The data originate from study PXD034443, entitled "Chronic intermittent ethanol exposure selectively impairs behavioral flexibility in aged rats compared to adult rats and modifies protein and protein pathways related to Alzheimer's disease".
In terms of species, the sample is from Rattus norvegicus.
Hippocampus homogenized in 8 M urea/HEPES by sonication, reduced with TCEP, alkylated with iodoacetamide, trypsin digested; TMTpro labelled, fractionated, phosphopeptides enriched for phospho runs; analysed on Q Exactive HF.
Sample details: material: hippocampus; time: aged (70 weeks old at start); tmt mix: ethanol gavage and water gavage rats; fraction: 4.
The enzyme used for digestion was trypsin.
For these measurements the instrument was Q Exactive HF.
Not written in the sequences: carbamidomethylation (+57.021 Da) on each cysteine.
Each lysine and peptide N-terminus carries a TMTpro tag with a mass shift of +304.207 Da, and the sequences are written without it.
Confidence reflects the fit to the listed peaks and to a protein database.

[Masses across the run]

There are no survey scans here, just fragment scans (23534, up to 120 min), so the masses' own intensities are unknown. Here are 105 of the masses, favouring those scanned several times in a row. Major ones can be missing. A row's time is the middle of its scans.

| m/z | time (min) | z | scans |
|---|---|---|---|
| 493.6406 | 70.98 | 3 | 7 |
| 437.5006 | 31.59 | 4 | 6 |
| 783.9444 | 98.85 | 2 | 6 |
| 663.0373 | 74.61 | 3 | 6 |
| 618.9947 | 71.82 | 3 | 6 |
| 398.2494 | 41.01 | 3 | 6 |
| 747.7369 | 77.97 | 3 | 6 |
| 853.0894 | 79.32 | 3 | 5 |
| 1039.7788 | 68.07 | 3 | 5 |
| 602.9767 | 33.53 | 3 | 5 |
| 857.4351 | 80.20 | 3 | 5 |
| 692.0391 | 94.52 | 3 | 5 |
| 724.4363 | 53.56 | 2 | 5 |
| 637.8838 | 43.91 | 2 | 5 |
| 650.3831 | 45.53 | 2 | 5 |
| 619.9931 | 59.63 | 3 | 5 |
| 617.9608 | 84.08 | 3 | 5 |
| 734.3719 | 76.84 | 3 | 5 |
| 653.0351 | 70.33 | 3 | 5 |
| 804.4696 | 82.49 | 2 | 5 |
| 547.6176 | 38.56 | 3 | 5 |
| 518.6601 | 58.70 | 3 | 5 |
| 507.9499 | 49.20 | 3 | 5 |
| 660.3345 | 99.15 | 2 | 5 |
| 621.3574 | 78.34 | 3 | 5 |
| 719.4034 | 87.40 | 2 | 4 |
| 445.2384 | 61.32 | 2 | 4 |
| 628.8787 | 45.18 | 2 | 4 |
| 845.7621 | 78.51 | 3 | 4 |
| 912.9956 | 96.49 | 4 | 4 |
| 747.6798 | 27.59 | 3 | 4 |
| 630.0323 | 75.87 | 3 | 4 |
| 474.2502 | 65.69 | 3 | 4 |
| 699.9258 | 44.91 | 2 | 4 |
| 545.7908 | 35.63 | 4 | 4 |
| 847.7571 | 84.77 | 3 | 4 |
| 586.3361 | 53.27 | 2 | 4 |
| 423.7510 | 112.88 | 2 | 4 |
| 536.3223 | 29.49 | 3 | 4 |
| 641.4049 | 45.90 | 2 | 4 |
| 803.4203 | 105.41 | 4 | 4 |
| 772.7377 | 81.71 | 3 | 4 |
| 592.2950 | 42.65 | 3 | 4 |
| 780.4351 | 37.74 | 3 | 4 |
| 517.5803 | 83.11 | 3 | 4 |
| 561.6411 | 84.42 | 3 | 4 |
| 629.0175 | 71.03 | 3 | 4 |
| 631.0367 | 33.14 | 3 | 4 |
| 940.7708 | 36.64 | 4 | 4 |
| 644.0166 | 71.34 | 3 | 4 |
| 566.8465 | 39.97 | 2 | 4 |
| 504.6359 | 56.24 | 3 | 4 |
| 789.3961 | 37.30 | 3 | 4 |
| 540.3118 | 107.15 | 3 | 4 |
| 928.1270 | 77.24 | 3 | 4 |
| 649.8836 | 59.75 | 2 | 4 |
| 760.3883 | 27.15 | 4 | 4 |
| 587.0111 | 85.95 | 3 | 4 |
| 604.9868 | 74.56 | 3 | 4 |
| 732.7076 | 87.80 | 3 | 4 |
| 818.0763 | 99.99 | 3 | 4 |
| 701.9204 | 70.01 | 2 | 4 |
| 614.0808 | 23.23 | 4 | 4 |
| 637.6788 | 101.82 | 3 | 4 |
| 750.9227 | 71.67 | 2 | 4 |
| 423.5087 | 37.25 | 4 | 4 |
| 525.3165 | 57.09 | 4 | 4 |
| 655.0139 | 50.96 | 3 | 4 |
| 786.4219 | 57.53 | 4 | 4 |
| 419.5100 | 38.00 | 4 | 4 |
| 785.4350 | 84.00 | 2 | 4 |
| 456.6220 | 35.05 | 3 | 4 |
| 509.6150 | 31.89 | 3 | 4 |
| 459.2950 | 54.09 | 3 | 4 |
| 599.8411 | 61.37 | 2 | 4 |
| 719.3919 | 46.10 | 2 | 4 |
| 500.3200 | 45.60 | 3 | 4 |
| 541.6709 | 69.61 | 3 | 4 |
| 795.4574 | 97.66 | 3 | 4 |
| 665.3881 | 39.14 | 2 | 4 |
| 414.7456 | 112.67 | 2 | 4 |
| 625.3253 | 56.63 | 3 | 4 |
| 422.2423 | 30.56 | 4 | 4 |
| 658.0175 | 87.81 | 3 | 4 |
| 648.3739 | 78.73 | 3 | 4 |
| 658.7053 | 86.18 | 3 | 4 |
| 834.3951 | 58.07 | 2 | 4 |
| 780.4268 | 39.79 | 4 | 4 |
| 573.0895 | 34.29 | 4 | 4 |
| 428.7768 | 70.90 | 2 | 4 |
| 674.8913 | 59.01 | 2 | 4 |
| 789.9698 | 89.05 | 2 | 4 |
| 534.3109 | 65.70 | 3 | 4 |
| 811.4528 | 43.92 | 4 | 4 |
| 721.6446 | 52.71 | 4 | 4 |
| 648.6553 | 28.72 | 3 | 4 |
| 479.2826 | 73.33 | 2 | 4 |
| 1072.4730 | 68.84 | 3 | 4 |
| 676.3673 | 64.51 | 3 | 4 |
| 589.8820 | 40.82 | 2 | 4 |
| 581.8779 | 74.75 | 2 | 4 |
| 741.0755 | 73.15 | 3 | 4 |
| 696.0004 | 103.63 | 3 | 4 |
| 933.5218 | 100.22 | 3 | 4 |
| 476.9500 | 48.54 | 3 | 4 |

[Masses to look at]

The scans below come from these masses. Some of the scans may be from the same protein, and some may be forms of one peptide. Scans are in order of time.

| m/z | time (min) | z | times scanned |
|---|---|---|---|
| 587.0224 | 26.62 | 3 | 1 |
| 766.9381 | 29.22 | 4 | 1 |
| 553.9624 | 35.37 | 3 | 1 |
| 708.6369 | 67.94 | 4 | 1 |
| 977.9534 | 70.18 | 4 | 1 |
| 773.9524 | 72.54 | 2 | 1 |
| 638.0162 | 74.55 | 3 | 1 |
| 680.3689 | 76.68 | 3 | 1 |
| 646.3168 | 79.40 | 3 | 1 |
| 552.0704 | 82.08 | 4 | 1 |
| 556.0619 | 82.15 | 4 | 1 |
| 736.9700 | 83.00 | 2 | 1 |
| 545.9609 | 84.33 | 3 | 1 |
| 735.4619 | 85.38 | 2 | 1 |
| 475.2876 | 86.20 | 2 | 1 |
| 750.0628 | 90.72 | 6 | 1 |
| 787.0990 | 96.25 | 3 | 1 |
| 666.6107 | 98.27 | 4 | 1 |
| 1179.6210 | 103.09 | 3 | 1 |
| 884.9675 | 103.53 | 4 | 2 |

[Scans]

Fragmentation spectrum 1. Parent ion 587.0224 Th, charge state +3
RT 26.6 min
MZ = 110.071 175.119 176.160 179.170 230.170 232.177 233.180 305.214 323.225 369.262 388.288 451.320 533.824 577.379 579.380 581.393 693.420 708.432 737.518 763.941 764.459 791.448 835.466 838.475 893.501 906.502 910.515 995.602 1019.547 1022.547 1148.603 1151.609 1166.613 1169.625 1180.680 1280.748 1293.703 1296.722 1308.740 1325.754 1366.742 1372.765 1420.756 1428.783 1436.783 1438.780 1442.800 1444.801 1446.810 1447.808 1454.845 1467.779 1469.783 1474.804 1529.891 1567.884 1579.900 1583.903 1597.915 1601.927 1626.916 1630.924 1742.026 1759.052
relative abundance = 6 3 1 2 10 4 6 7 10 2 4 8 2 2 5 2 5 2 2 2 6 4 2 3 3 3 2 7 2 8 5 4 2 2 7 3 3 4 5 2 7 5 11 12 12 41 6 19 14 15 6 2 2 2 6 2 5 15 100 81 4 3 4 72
Ions assigned:
mz,ion
305.214,cleaved tag
369.262,b1++
451.320,y1
533.824,b4++
579.380,y2
693.420,y3
737.518,b1
764.459,y4
893.501,y5
995.602,b3
1022.547,y6
1180.680,b5
1280.748,a6
1308.740,b6
1759.052,precursor
Sequence: KEEANQK
Estimated confidence: good

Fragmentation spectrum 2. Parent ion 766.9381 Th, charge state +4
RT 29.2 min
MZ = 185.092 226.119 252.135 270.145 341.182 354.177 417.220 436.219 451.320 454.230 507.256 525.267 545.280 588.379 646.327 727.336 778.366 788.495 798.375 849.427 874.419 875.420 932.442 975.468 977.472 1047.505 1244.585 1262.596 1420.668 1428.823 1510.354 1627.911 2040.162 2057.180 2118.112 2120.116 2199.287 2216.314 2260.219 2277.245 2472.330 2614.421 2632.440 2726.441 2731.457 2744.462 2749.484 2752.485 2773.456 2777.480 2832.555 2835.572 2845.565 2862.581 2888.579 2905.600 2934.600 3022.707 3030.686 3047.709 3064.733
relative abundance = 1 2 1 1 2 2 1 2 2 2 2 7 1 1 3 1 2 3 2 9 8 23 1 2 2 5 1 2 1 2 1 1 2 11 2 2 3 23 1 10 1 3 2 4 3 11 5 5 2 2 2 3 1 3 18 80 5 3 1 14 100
Ions assigned:
mz,ion
451.320,y1
588.379,y2
788.495,y4
849.427,b6
1627.911,y12
2057.180,b14-H2O
2199.287,y14-NH3
2216.314,y14
2260.219,b16-NH3
2277.245,b16
2614.421,b19
3064.733,precursor
Sequence: ESAAADKRPTVRPSSDVTHK
Estimated confidence: good

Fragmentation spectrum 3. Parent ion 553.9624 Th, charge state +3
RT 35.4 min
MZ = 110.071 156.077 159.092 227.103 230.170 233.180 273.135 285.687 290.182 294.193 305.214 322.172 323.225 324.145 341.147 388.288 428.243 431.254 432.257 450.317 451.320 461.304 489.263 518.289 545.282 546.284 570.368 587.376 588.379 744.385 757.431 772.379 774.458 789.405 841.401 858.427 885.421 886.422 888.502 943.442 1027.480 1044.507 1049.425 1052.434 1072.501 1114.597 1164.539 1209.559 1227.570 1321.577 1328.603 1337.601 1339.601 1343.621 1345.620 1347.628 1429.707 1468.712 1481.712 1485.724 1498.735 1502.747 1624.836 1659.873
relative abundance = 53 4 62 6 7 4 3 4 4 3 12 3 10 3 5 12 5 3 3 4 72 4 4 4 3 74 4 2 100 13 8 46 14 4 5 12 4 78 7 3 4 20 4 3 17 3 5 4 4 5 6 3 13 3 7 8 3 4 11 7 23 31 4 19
Ions assigned:
mz,ion
110.071,immonium H
159.092,immonium W
227.103,internal-PE
305.214,cleaved tag
324.145,internal-WH
341.147,internal-PEN
451.320,y1
489.263,b2
518.289,a3
546.284,b3
570.368,y2-H2O
588.379,y2
744.385,a5
757.431,y3-NH3
772.379,b5
774.458,y3
858.427,a6
886.422,b6
888.502,y4
1044.507,a7
1072.501,b7
1114.597,y6
1209.559,b8
1659.873,precursor
Sequence: SN[Ammonia-loss]GPENWHK
Estimated confidence: fair

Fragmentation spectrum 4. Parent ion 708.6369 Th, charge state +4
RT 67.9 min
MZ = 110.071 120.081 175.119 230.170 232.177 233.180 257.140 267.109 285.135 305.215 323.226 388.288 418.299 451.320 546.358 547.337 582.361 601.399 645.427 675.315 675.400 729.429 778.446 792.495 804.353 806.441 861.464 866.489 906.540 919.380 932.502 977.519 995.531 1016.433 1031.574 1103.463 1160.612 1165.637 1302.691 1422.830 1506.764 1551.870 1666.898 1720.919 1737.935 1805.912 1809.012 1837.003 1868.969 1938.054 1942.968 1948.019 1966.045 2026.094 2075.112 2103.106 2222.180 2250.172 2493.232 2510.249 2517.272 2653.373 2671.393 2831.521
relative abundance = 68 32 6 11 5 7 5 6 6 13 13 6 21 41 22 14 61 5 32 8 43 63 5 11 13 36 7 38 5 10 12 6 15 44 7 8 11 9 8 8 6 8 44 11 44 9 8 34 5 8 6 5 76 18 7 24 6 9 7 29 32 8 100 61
Ions assigned:
mz,ion
110.071,immonium H
120.081,immonium F
257.140,internal-HF-CO
267.109,internal-EH
285.135,internal-HF
305.215,cleaved tag
418.299,b1
451.320,y1
547.337,b2
582.361,y2
675.400,b3
729.429,y3
778.446,a4
806.441,b4
861.464,internal-PSKED
866.489,y4
932.502,internal-PSKEDA
977.519,y5-H2O
995.531,y5
1165.637,y7
1422.830,b7
1551.870,b8
1666.898,b9
1720.919,b10-NH3
1737.935,b10
1809.012,a11
1837.003,b11
1938.054,a12
1948.019,b12-H2O
1966.045,b12
2026.094,y12
2075.112,a13
2103.106,b13
2222.180,a14
2250.172,b14
2831.521,precursor
Sequence: LEQMPSKEDAVEHFMK
Estimated confidence: firm

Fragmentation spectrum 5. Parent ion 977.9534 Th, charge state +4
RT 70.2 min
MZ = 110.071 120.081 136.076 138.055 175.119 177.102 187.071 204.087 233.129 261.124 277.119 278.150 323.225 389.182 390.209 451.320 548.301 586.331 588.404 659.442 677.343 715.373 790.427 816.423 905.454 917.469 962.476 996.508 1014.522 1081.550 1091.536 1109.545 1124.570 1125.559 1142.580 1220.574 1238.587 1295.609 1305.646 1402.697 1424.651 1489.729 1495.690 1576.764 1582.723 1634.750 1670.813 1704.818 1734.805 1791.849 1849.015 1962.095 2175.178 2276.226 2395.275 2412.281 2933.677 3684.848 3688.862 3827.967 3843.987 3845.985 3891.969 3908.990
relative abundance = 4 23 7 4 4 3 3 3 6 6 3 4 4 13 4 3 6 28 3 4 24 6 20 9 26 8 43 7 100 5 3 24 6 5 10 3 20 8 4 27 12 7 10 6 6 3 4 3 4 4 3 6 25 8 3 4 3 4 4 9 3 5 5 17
Ions assigned:
mz,ion
120.081,immonium F
136.076,immonium Y
175.119,y1
187.071,internal-GE
233.129,internal-PY-CO
261.124,internal-PY
277.119,internal-FE
389.182,internal-PYQ
390.209,y3
548.301,b3
586.331,y5
677.343,b4
715.373,y6
790.427,b5
816.423,y7
905.454,b6
917.469,y8
962.476,b7
996.508,y9-H2O
1014.522,y9
1081.550,a8
1091.536,b8-H2O
1109.545,b8
1124.570,y10-H2O
1125.559,y10-NH3
1142.580,y10
1220.574,b9-H2O
1238.587,b9
1295.609,b10
1305.646,y11
1402.697,y12
1424.651,b11
1489.729,y13
1495.690,b12
1576.764,y14
1582.723,b13
1704.818,y16
1791.849,y17
Sequence: GGEELDGFEGEASSTSM[Oxidation]ISGASSPYQPTTEPVSQR
Estimated confidence: firm

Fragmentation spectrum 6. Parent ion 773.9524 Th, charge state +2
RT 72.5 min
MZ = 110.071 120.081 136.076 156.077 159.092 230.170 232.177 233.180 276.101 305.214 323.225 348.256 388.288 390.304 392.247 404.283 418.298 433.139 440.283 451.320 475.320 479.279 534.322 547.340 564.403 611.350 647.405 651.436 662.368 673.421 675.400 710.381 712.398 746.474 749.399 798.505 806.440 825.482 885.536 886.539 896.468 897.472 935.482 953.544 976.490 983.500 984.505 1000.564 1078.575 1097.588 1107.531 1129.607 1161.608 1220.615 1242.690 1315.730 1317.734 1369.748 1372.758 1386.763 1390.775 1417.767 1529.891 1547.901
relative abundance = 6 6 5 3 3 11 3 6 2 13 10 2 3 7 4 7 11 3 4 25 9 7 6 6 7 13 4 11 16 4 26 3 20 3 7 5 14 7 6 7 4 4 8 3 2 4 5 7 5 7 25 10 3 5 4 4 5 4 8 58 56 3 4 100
Ions assigned:
mz,ion
120.081,immonium F
305.214,cleaved tag
390.304,a1
418.298,b1
451.320,y1
547.340,b2
564.403,y2
651.436,y3
662.368,b3
749.399,b4
798.505,y4
885.536,y5
886.539,y5 13C
896.468,b5
897.472,b5 13C
983.500,b6
1000.564,y6
1078.575,b7-H2O
1129.607,y7
Sequence: IEDSFSLK
Estimated confidence: firm

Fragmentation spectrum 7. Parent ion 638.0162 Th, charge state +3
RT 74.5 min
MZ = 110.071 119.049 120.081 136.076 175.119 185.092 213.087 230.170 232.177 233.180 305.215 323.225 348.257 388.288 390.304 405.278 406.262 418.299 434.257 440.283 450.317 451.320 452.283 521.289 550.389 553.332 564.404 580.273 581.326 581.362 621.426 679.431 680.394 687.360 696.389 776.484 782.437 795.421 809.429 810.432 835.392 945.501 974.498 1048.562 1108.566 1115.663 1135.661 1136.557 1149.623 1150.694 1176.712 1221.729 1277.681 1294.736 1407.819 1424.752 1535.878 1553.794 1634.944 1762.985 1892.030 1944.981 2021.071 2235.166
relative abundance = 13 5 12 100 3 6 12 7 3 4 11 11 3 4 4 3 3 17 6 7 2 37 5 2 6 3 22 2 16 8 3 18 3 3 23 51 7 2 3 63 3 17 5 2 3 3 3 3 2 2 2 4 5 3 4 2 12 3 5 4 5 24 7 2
Ions assigned:
mz,ion
136.076,immonium Y
185.092,internal-PD-CO
213.087,internal-PD
305.215,cleaved tag
390.304,a1
418.299,b1
451.320,y1
564.404,y2
581.362,b2
679.431,y3
696.389,b3
776.484,y4
782.437,a4
810.432,b4
1108.566,a6
1136.557,b6
Sequence: IYDNYYPDLK
Estimated confidence: firm

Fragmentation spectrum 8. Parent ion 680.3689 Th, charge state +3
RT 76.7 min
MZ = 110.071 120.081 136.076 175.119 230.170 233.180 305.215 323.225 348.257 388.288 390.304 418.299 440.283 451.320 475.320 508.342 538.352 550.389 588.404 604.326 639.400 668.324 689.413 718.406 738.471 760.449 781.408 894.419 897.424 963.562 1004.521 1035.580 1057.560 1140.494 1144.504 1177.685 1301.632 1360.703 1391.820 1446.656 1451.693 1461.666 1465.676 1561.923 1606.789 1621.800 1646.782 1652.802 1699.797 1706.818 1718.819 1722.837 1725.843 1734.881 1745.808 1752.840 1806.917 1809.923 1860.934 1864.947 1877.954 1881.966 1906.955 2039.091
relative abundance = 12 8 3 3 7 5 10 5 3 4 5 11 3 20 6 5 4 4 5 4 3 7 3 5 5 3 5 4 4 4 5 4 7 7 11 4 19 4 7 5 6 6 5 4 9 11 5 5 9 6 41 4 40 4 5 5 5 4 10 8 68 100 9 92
Ions assigned:
mz,ion
120.081,immonium F
305.215,cleaved tag
390.304,a1
418.299,b1
451.320,y1
475.320,b2
538.352,y2
588.404,b3
639.400,y3
738.471,y4
1004.521,y6
1035.580,b7
1301.632,b9
1451.693,y10
1621.800,y12
2039.091,precursor
Sequence: IGIFGQDEDVTSK and a sodium ion in place of a proton (+21.982 Da), position not fixed by the fragments
Estimated confidence: good

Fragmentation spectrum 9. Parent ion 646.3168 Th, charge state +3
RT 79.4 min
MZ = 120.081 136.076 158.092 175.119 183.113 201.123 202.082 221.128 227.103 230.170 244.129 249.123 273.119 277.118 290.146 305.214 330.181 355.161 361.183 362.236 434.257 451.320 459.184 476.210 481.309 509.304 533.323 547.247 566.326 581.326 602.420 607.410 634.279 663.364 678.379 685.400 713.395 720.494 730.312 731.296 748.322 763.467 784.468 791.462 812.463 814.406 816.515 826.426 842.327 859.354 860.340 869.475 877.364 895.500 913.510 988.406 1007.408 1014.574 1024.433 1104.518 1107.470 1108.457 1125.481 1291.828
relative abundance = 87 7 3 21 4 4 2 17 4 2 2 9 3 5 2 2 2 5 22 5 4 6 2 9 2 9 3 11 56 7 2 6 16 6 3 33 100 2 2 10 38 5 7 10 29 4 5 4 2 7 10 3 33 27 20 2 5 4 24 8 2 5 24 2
Ions assigned:
mz,ion
120.081,immonium F
158.092,y1-NH3
175.119,y1
183.113,internal-VT-H2O
201.123,internal-VT
202.082,internal-NS
221.128,internal-TF-CO
249.123,internal-TF
273.119,y2-NH3
277.118,internal-FE
290.146,y2
305.214,cleaved tag
361.183,y3
362.236,b1
459.184,y4-NH3
476.210,y4
481.309,a2
509.304,b2
547.247,y5
566.326,b3
634.279,y6
685.400,a4
713.395,b4
730.312,y7-H2O
731.296,y7-NH3
748.322,y7
784.468,a5
812.463,b5
859.354,y8-H2O
860.340,y8-NH3
877.364,y8
895.500,b6-H2O
913.510,b6
1007.408,y9-NH3
1024.433,y9
1107.470,y10-H2O
1108.457,y10-NH3
1125.481,y10
Sequence: GFGFVTFENSADADR
Estimated confidence: firm

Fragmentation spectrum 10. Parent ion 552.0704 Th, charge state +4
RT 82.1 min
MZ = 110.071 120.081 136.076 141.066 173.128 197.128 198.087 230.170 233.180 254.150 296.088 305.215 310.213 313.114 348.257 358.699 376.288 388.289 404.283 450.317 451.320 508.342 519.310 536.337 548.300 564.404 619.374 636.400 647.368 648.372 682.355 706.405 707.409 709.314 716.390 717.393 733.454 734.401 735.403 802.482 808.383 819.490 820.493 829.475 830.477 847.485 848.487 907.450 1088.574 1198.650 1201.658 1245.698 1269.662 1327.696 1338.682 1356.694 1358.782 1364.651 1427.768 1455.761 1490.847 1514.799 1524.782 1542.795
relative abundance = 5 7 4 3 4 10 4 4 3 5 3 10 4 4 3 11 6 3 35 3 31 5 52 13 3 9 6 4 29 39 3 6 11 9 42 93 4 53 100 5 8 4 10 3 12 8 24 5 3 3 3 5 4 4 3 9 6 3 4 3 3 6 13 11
Ions assigned:
mz,ion
296.088,internal-GE[Cation:Na]S
305.215,cleaved tag
376.288,a1
404.283,b1
451.320,y1
519.310,b2
564.404,y2
619.374,a3
647.368,b3
706.405,a4
716.390,b4-H2O
734.401,b4
819.490,a5
829.475,b5-H2O
847.485,b5
1245.698,y9
1269.662,b9
1338.682,b10-H2O
1356.694,b10
1358.782,y10
1427.768,a11
1455.761,b11
1514.799,a12
1524.782,b12-H2O
1542.795,b12
Sequence: VDQSILTGESVSVIK with a sodium ion in place of a proton (+21.982 Da); the site is not settled
Estimated confidence: good

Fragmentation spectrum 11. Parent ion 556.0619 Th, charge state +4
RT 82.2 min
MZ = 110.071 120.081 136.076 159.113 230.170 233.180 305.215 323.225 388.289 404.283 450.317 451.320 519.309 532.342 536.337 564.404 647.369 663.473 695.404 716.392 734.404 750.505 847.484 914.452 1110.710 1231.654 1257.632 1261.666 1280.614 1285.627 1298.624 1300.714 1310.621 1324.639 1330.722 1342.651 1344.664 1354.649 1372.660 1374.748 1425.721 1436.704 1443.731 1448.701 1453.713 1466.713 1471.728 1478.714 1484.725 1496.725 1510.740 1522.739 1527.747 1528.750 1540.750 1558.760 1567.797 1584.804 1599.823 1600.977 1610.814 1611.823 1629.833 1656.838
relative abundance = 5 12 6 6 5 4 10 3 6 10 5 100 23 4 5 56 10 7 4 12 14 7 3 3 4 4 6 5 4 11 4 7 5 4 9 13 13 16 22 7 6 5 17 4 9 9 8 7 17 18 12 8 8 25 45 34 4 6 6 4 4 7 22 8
Against scan 10, the neutral mass is about 15.97 Da heavier. Recurring here: that scan's b1, b2, b3, b4, b5, y1 and y2. Moved by the same mass: scan 10's b9 to 1285.627, b10 to 1372.660, b11 to 1471.728, b12 to 1558.760, y9 to 1261.666.
Ions assigned:
mz,ion
305.215,cleaved tag
404.283,b1
451.320,y1
519.309,b2
564.404,y2
647.369,b3
663.473,y3
716.392,b4-H2O
734.404,b4
750.505,y4
847.484,b5
1257.632,a9
1261.666,y9
1285.627,b9
1344.664,a10
1354.649,b10-H2O
1372.660,b10
1374.748,y10
1443.731,a11
1453.713,b11-H2O
1471.728,b11
1540.750,b12-H2O
1558.760,b12
Sequence: VDQSILTGESVSVIK and a calcium ion in place of two protons (+37.947 Da), position not fixed by the fragments
Estimated confidence: good

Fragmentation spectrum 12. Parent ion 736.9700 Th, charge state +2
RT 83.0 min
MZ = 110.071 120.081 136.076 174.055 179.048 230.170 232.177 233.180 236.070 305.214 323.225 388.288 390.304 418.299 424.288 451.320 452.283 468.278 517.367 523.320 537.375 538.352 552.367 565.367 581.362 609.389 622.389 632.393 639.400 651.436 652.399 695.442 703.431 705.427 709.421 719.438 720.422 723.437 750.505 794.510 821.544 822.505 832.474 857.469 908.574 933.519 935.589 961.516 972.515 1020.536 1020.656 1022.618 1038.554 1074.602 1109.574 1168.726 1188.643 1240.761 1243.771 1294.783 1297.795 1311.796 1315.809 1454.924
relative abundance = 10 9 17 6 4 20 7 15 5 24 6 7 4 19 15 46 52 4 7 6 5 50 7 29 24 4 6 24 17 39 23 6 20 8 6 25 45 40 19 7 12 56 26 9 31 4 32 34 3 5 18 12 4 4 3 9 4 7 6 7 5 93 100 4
Ions assigned:
mz,ion
120.081,immonium F
305.214,cleaved tag
424.288,a1
451.320,y1
452.283,b1
537.375,a2
538.352,y2
565.367,b2
651.436,y3
652.399,b3
695.442,a4
705.427,b4-H2O
723.437,b4
750.505,y4
794.510,a5
821.544,y5
822.505,b5
908.574,y6
935.589,b6
1022.618,b7
Sequence: FISAVLSK
Estimated confidence: firm

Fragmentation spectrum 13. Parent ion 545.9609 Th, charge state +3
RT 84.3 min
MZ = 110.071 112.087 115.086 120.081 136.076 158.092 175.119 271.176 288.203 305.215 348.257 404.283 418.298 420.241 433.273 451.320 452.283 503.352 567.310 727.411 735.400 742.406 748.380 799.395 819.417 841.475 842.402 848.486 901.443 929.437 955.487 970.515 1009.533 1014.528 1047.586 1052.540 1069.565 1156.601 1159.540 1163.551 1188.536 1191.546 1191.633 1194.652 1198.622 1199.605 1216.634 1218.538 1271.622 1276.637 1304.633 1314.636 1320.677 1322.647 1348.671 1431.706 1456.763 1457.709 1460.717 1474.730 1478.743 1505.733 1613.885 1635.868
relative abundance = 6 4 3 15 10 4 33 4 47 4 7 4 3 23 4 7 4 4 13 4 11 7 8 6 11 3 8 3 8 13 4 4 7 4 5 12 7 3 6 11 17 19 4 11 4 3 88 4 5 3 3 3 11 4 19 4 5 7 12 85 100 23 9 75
Ions assigned:
mz,ion
112.087,immonium R-NH3
120.081,immonium F
136.076,immonium Y
158.092,y1-NH3
175.119,y1
271.176,y2-NH3
288.203,y2
305.215,cleaved tag
420.241,b1
567.310,b2
842.402,y7-NH3
955.487,y8-NH3
1052.540,y9-NH3
1069.565,y9
1198.622,y10-H2O
1199.605,y10-NH3
1216.634,y10
1320.677,a9
1348.671,b9
1635.868,precursor
Sequence: DFPLTGYVELR plus a sodium ion in place of a proton (+21.982 Da), site not determined
Estimated confidence: speculative

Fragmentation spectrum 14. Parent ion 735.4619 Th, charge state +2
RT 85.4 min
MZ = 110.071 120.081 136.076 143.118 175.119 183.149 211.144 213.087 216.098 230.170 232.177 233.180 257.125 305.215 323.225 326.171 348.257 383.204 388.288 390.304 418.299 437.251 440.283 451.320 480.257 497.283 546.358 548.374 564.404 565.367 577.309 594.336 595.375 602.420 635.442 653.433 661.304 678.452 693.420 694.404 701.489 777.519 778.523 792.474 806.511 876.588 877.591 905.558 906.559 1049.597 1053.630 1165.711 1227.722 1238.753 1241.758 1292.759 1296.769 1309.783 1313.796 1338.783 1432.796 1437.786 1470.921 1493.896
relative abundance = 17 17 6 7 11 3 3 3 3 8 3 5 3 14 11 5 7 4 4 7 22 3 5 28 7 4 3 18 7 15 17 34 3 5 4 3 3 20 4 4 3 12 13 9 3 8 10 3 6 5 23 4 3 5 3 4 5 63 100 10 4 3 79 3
Ions assigned:
mz,ion
120.081,immonium F
175.119,y1
305.215,cleaved tag
383.204,y3-NH3
390.304,a1
418.299,b1
480.257,y4-NH3
497.283,y4
565.367,b2
577.309,y5-NH3
594.336,y5
678.452,b3
777.519,b4
792.474,y7
876.588,b5
905.558,y8
Sequence: LFLVVPPPQR
Estimated confidence: firm

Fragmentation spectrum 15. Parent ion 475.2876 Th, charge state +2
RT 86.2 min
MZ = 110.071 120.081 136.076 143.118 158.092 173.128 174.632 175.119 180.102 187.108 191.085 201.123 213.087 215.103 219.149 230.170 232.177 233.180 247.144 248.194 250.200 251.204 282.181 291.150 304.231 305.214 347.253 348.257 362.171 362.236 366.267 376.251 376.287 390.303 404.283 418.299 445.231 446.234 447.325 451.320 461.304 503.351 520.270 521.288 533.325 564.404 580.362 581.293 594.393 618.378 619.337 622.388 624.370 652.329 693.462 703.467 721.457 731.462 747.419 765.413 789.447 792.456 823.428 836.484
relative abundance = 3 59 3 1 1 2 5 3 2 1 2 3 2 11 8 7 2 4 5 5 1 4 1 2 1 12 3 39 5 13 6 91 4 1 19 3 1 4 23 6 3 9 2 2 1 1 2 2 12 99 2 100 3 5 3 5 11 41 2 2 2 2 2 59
Ions assigned: -
Sequence: unidentified

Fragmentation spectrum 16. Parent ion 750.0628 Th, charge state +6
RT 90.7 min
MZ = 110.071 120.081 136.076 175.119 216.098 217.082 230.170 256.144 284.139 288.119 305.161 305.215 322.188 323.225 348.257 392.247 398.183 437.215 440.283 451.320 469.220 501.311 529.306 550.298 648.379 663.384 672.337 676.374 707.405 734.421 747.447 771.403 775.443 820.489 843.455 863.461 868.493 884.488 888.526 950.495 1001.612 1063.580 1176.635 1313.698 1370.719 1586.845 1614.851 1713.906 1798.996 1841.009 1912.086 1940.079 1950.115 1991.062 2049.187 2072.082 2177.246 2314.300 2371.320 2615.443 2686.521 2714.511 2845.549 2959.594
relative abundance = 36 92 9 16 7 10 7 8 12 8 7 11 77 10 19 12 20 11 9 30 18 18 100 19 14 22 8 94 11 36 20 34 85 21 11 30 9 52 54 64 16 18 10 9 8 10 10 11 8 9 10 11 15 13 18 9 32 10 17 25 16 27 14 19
Ions assigned:
mz,ion
110.071,immonium H
120.081,immonium F
175.119,y1
216.098,internal-NT
217.082,internal-SE
288.119,internal-SEA
305.161,y2-NH3
305.215,cleaved tag
322.188,y2
392.247,b1
437.215,y3
501.311,b6++
529.306,b2
550.298,y4
648.379,a3
663.384,y5
676.374,b3
734.421,y6
747.447,a4
775.443,b4
863.461,y7
868.493,b13-H2O++
888.526,b5
950.495,y8
1001.612,b6
1063.580,y9
1950.115,b15
2049.187,b16
2177.246,b17
2314.300,b18
2371.320,b19
2615.443,b21
2686.521,a22
2714.511,b22
2845.549,b23
2959.594,b24
Sequence: SHFVLIAGEPLREPVVQHGPFVMNTNEEISEAILDFR
Estimated confidence: firm

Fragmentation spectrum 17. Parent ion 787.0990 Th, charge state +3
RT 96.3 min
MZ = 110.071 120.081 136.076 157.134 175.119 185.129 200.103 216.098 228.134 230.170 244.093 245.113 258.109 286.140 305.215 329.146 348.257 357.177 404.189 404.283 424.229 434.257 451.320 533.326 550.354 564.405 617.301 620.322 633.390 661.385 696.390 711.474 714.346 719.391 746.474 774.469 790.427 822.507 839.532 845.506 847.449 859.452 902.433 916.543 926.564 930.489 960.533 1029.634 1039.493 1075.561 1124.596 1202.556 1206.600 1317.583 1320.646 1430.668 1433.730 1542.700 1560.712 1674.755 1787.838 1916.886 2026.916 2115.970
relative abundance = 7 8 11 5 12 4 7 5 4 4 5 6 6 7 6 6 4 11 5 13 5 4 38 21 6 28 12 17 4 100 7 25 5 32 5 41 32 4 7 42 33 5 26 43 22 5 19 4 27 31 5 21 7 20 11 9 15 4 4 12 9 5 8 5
Ions assigned:
mz,ion
120.081,immonium F
228.134,internal-VAG
286.140,internal-GEV
305.215,cleaved tag
357.177,internal-GEVA
434.257,b1
451.320,y1
564.405,y2
620.322,b3
711.474,y3
719.391,b4
790.427,b5
822.507,y4-NH3
839.532,y4
847.449,b6
926.564,y5
960.533,b7
1075.561,b8
1206.600,b9
1320.646,b10
1433.730,b11
Sequence: EGEVAGLDMNISQFLK
Estimated confidence: firm

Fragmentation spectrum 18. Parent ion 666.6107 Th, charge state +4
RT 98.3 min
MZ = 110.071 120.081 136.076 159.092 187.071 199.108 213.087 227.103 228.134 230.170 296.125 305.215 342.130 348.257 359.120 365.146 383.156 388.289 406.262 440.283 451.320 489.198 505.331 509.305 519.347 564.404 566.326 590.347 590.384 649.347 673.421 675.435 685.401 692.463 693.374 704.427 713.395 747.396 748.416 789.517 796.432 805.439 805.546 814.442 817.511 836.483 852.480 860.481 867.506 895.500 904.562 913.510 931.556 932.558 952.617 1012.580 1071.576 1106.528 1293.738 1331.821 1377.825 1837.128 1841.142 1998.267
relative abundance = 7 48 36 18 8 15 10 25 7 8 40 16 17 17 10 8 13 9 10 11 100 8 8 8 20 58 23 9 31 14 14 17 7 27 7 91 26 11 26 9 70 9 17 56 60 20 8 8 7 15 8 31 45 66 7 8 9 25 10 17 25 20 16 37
Ions assigned:
mz,ion
120.081,immonium F
305.215,cleaved tag
342.130,internal-DEP
359.120,internal-GGDE
451.320,y1
489.198,internal-PDEF
509.305,b2
564.404,y2
566.326,b3
675.435,y3-NH3
685.401,a4
692.463,y3
713.395,b4
796.432,b5-H2O
805.546,y4
814.442,b5
895.500,b6-H2O
913.510,b6
952.617,y5
1012.580,b7
1293.738,y8
Sequence: GFGFTVVGGDEPDEFLQIK
Estimated confidence: firm

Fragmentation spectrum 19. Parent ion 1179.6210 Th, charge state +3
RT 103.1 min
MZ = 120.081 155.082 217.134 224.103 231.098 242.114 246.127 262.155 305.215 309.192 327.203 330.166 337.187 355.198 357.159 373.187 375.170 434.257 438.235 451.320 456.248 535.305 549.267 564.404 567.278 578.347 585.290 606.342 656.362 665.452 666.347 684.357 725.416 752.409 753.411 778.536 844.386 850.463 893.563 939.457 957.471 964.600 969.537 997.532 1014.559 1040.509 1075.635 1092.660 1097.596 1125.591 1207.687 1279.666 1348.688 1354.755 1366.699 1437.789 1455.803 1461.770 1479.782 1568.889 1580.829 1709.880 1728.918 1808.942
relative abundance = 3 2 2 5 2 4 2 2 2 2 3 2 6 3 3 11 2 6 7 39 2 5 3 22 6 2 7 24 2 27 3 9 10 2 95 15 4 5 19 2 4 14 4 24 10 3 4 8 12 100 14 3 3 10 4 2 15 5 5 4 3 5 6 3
Ions assigned:
mz,ion
120.081,immonium F
155.082,internal-PG
224.103,internal-PGS-H2O
231.098,internal-TE
242.114,internal-PGS
305.215,cleaved tag
330.166,internal-TEV
355.198,internal-PGSI
357.159,internal-CIT-H2O
373.187,internal-PFQ
375.170,internal-CIT
434.257,b1
451.320,y1
456.248,internal-PGSIT
535.305,b2
564.404,y2
578.347,a3
585.290,internal-PGSITE
606.342,b3
665.452,y3
725.416,a4
753.411,b4
778.536,y4
850.463,b5
893.563,y5
964.600,y6
969.537,a6
997.532,b6
1075.635,y7-NH3
1092.660,y7
1097.596,a7
1125.591,b7
1207.687,y8
1279.666,b9
1348.688,b10-H2O
1354.755,y9
1366.699,b10
1437.789,y10-H2O
1455.803,y10
1461.770,b11-H2O
1479.782,b11
1568.889,y11
1580.829,b12
1709.880,b13
1728.918,y12
1808.942,b14
Sequence: ETAFPFQPGSITEVCITFDQADLTIK
Estimated confidence: firm

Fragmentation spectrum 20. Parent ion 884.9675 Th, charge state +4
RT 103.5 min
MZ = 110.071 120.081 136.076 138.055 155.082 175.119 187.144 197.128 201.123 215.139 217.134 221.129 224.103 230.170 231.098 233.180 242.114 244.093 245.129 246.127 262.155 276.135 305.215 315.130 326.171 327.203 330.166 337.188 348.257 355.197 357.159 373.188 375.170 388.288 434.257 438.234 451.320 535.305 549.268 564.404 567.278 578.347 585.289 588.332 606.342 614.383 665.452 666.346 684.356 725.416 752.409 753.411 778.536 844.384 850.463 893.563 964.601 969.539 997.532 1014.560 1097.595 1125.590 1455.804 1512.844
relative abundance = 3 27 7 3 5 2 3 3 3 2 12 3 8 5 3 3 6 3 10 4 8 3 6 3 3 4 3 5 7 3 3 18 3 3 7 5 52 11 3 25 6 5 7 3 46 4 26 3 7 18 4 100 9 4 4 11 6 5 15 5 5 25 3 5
The same neutral mass as scan 19, in a different charge state and at about the same time. Shared peaks include scan 19's b7, y1, y2, y3, y4, y5, y6 and y10.
Ions assigned:
mz,ion
120.081,immonium F
155.082,internal-PG
187.144,internal-IT-CO
197.128,internal-IT-H2O
201.123,internal-SI
215.139,internal-IT
217.134,internal-FP-CO
224.103,internal-PGS-H2O
231.098,internal-TE
242.114,internal-PGS
244.093,internal-DQ
245.129,internal-FP
276.135,internal-FQ
305.215,cleaved tag
315.130,internal-DQA
330.166,internal-TEV
355.197,internal-PGSI
357.159,internal-CIT-H2O
373.188,internal-PFQ
375.170,internal-CIT
434.257,b1
451.320,y1
535.305,b2
564.404,y2
578.347,a3
585.289,internal-PGSITE
588.332,b3-H2O
606.342,b3
665.452,y3
725.416,a4
753.411,b4
778.536,y4
850.463,b5
893.563,y5
964.601,y6
969.539,a6
997.532,b6
1097.595,a7
1125.590,b7
1455.804,y10
Sequence: ETAFPFQPGSITEVCITFDQADLTIK
Estimated confidence: firm

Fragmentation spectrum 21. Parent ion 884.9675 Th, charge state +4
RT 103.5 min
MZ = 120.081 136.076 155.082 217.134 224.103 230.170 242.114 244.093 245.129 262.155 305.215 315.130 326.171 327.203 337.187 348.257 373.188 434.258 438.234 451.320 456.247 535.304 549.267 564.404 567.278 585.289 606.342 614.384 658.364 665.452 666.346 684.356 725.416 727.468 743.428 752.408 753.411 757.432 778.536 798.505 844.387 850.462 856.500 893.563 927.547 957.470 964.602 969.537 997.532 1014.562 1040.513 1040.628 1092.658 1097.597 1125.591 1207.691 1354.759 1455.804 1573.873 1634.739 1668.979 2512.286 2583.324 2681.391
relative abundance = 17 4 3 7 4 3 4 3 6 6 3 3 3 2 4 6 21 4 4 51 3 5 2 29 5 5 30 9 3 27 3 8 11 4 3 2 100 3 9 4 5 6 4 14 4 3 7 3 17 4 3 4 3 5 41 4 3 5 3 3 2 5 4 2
The same precursor as scan 20 and at about the same time. The peaks in common include that scan's b7, y1, y2, y3, y4, y5, y6 and y10.
Ions assigned:
mz,ion
120.081,immonium F
155.082,internal-PG
217.134,internal-FP-CO
224.103,internal-PGS-H2O
242.114,internal-PGS
244.093,internal-DQ
245.129,internal-FP
305.215,cleaved tag
315.130,internal-DQA
373.188,internal-PFQ
434.258,b1
451.320,y1
456.247,internal-PGSIT
535.304,b2
564.404,y2
585.289,internal-PGSITE
606.342,b3
665.452,y3
725.416,a4
753.411,b4
778.536,y4
850.462,b5
893.563,y5
964.602,y6
969.537,a6
997.532,b6
1092.658,y7
1097.597,a7
1125.591,b7
1207.691,y8
1354.759,y9
1455.804,y10
Sequence: ETAFPFQPGSITEVCITFDQADLTIK
Estimated confidence: firm

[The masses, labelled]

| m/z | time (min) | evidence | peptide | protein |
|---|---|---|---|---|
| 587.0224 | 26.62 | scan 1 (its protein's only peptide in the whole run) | KEEANQK | Dhx57 (rests on one peptide) |
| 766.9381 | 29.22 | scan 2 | ESAAADKRPTVRPSSDVTHK | Ndufs3 |
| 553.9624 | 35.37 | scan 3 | SN[Ammonia-loss]GPENWHK (uncertain) | Ca2, if the peptide is right |
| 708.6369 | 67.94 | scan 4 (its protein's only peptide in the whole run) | LEQMPSKEDAVEHFMK | Parp1 (rests on one peptide) |
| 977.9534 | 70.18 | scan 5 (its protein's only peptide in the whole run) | GGEELDGFEGEASSTSM[Oxidation]ISGASSPYQPTTEPVSQR | Cmtm4 (rests on one peptide) |
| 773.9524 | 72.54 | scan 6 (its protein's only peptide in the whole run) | IEDSFSLK | Antithrombin-III (A6ID68) (rests on one peptide) |
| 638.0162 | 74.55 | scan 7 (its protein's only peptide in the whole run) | IYDNYYPDLK | Cxadr (rests on one peptide) |
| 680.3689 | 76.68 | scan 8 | IGIFGQDEDVTSK with a sodium ion in place of a proton (+21.982 Da); the site is not settled | Atp2a2 |
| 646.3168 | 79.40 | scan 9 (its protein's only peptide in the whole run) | GFGFVTFENSADADR | Rbfox2 (rests on one peptide) |
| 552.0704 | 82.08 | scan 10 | VDQSILTGESVSVIK with a sodium ion in place of a proton (+21.982 Da); the site is not settled | Atp2a2 (or a close relative) |
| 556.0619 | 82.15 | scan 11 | VDQSILTGESVSVIK and a calcium ion in place of two protons (+37.947 Da), position not fixed by the fragments | Atp2a2 (or a close relative) |
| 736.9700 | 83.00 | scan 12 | FISAVLSK | Nwd2 |
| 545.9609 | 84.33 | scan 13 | DFPLTGYVELR + a sodium ion in place of a proton (+21.982 Da) (site open) (only a guess) | Ndufs3, if the peptide is right |
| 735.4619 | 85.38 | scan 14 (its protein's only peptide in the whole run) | LFLVVPPPQR | Nhsl1 (rests on one peptide) |
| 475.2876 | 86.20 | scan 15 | not assigned | - |
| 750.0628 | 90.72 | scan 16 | SHFVLIAGEPLREPVVQHGPFVMNTNEEISEAILDFR | Pir |
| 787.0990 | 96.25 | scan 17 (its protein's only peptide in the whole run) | EGEVAGLDMNISQFLK | Tnks (rests on one peptide) |
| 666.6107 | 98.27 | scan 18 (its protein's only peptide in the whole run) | GFGFTVVGGDEPDEFLQIK | Magi1 (rests on one peptide) |
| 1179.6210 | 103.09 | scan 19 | ETAFPFQPGSITEVCITFDQADLTIK | Lgals1 |
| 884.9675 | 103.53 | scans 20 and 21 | ETAFPFQPGSITEVCITFDQADLTIK | Lgals1 |

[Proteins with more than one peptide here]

- Scans 8, 10 and 11: 2 peptides of Sarcoplasmic/endoplasmic reticulum calcium ATPase 2 (Atp2a2, P11507). These scans cover residues 175-189 and 638-650 of its 1043 residues. 1 of the peptides could also come from a close relative.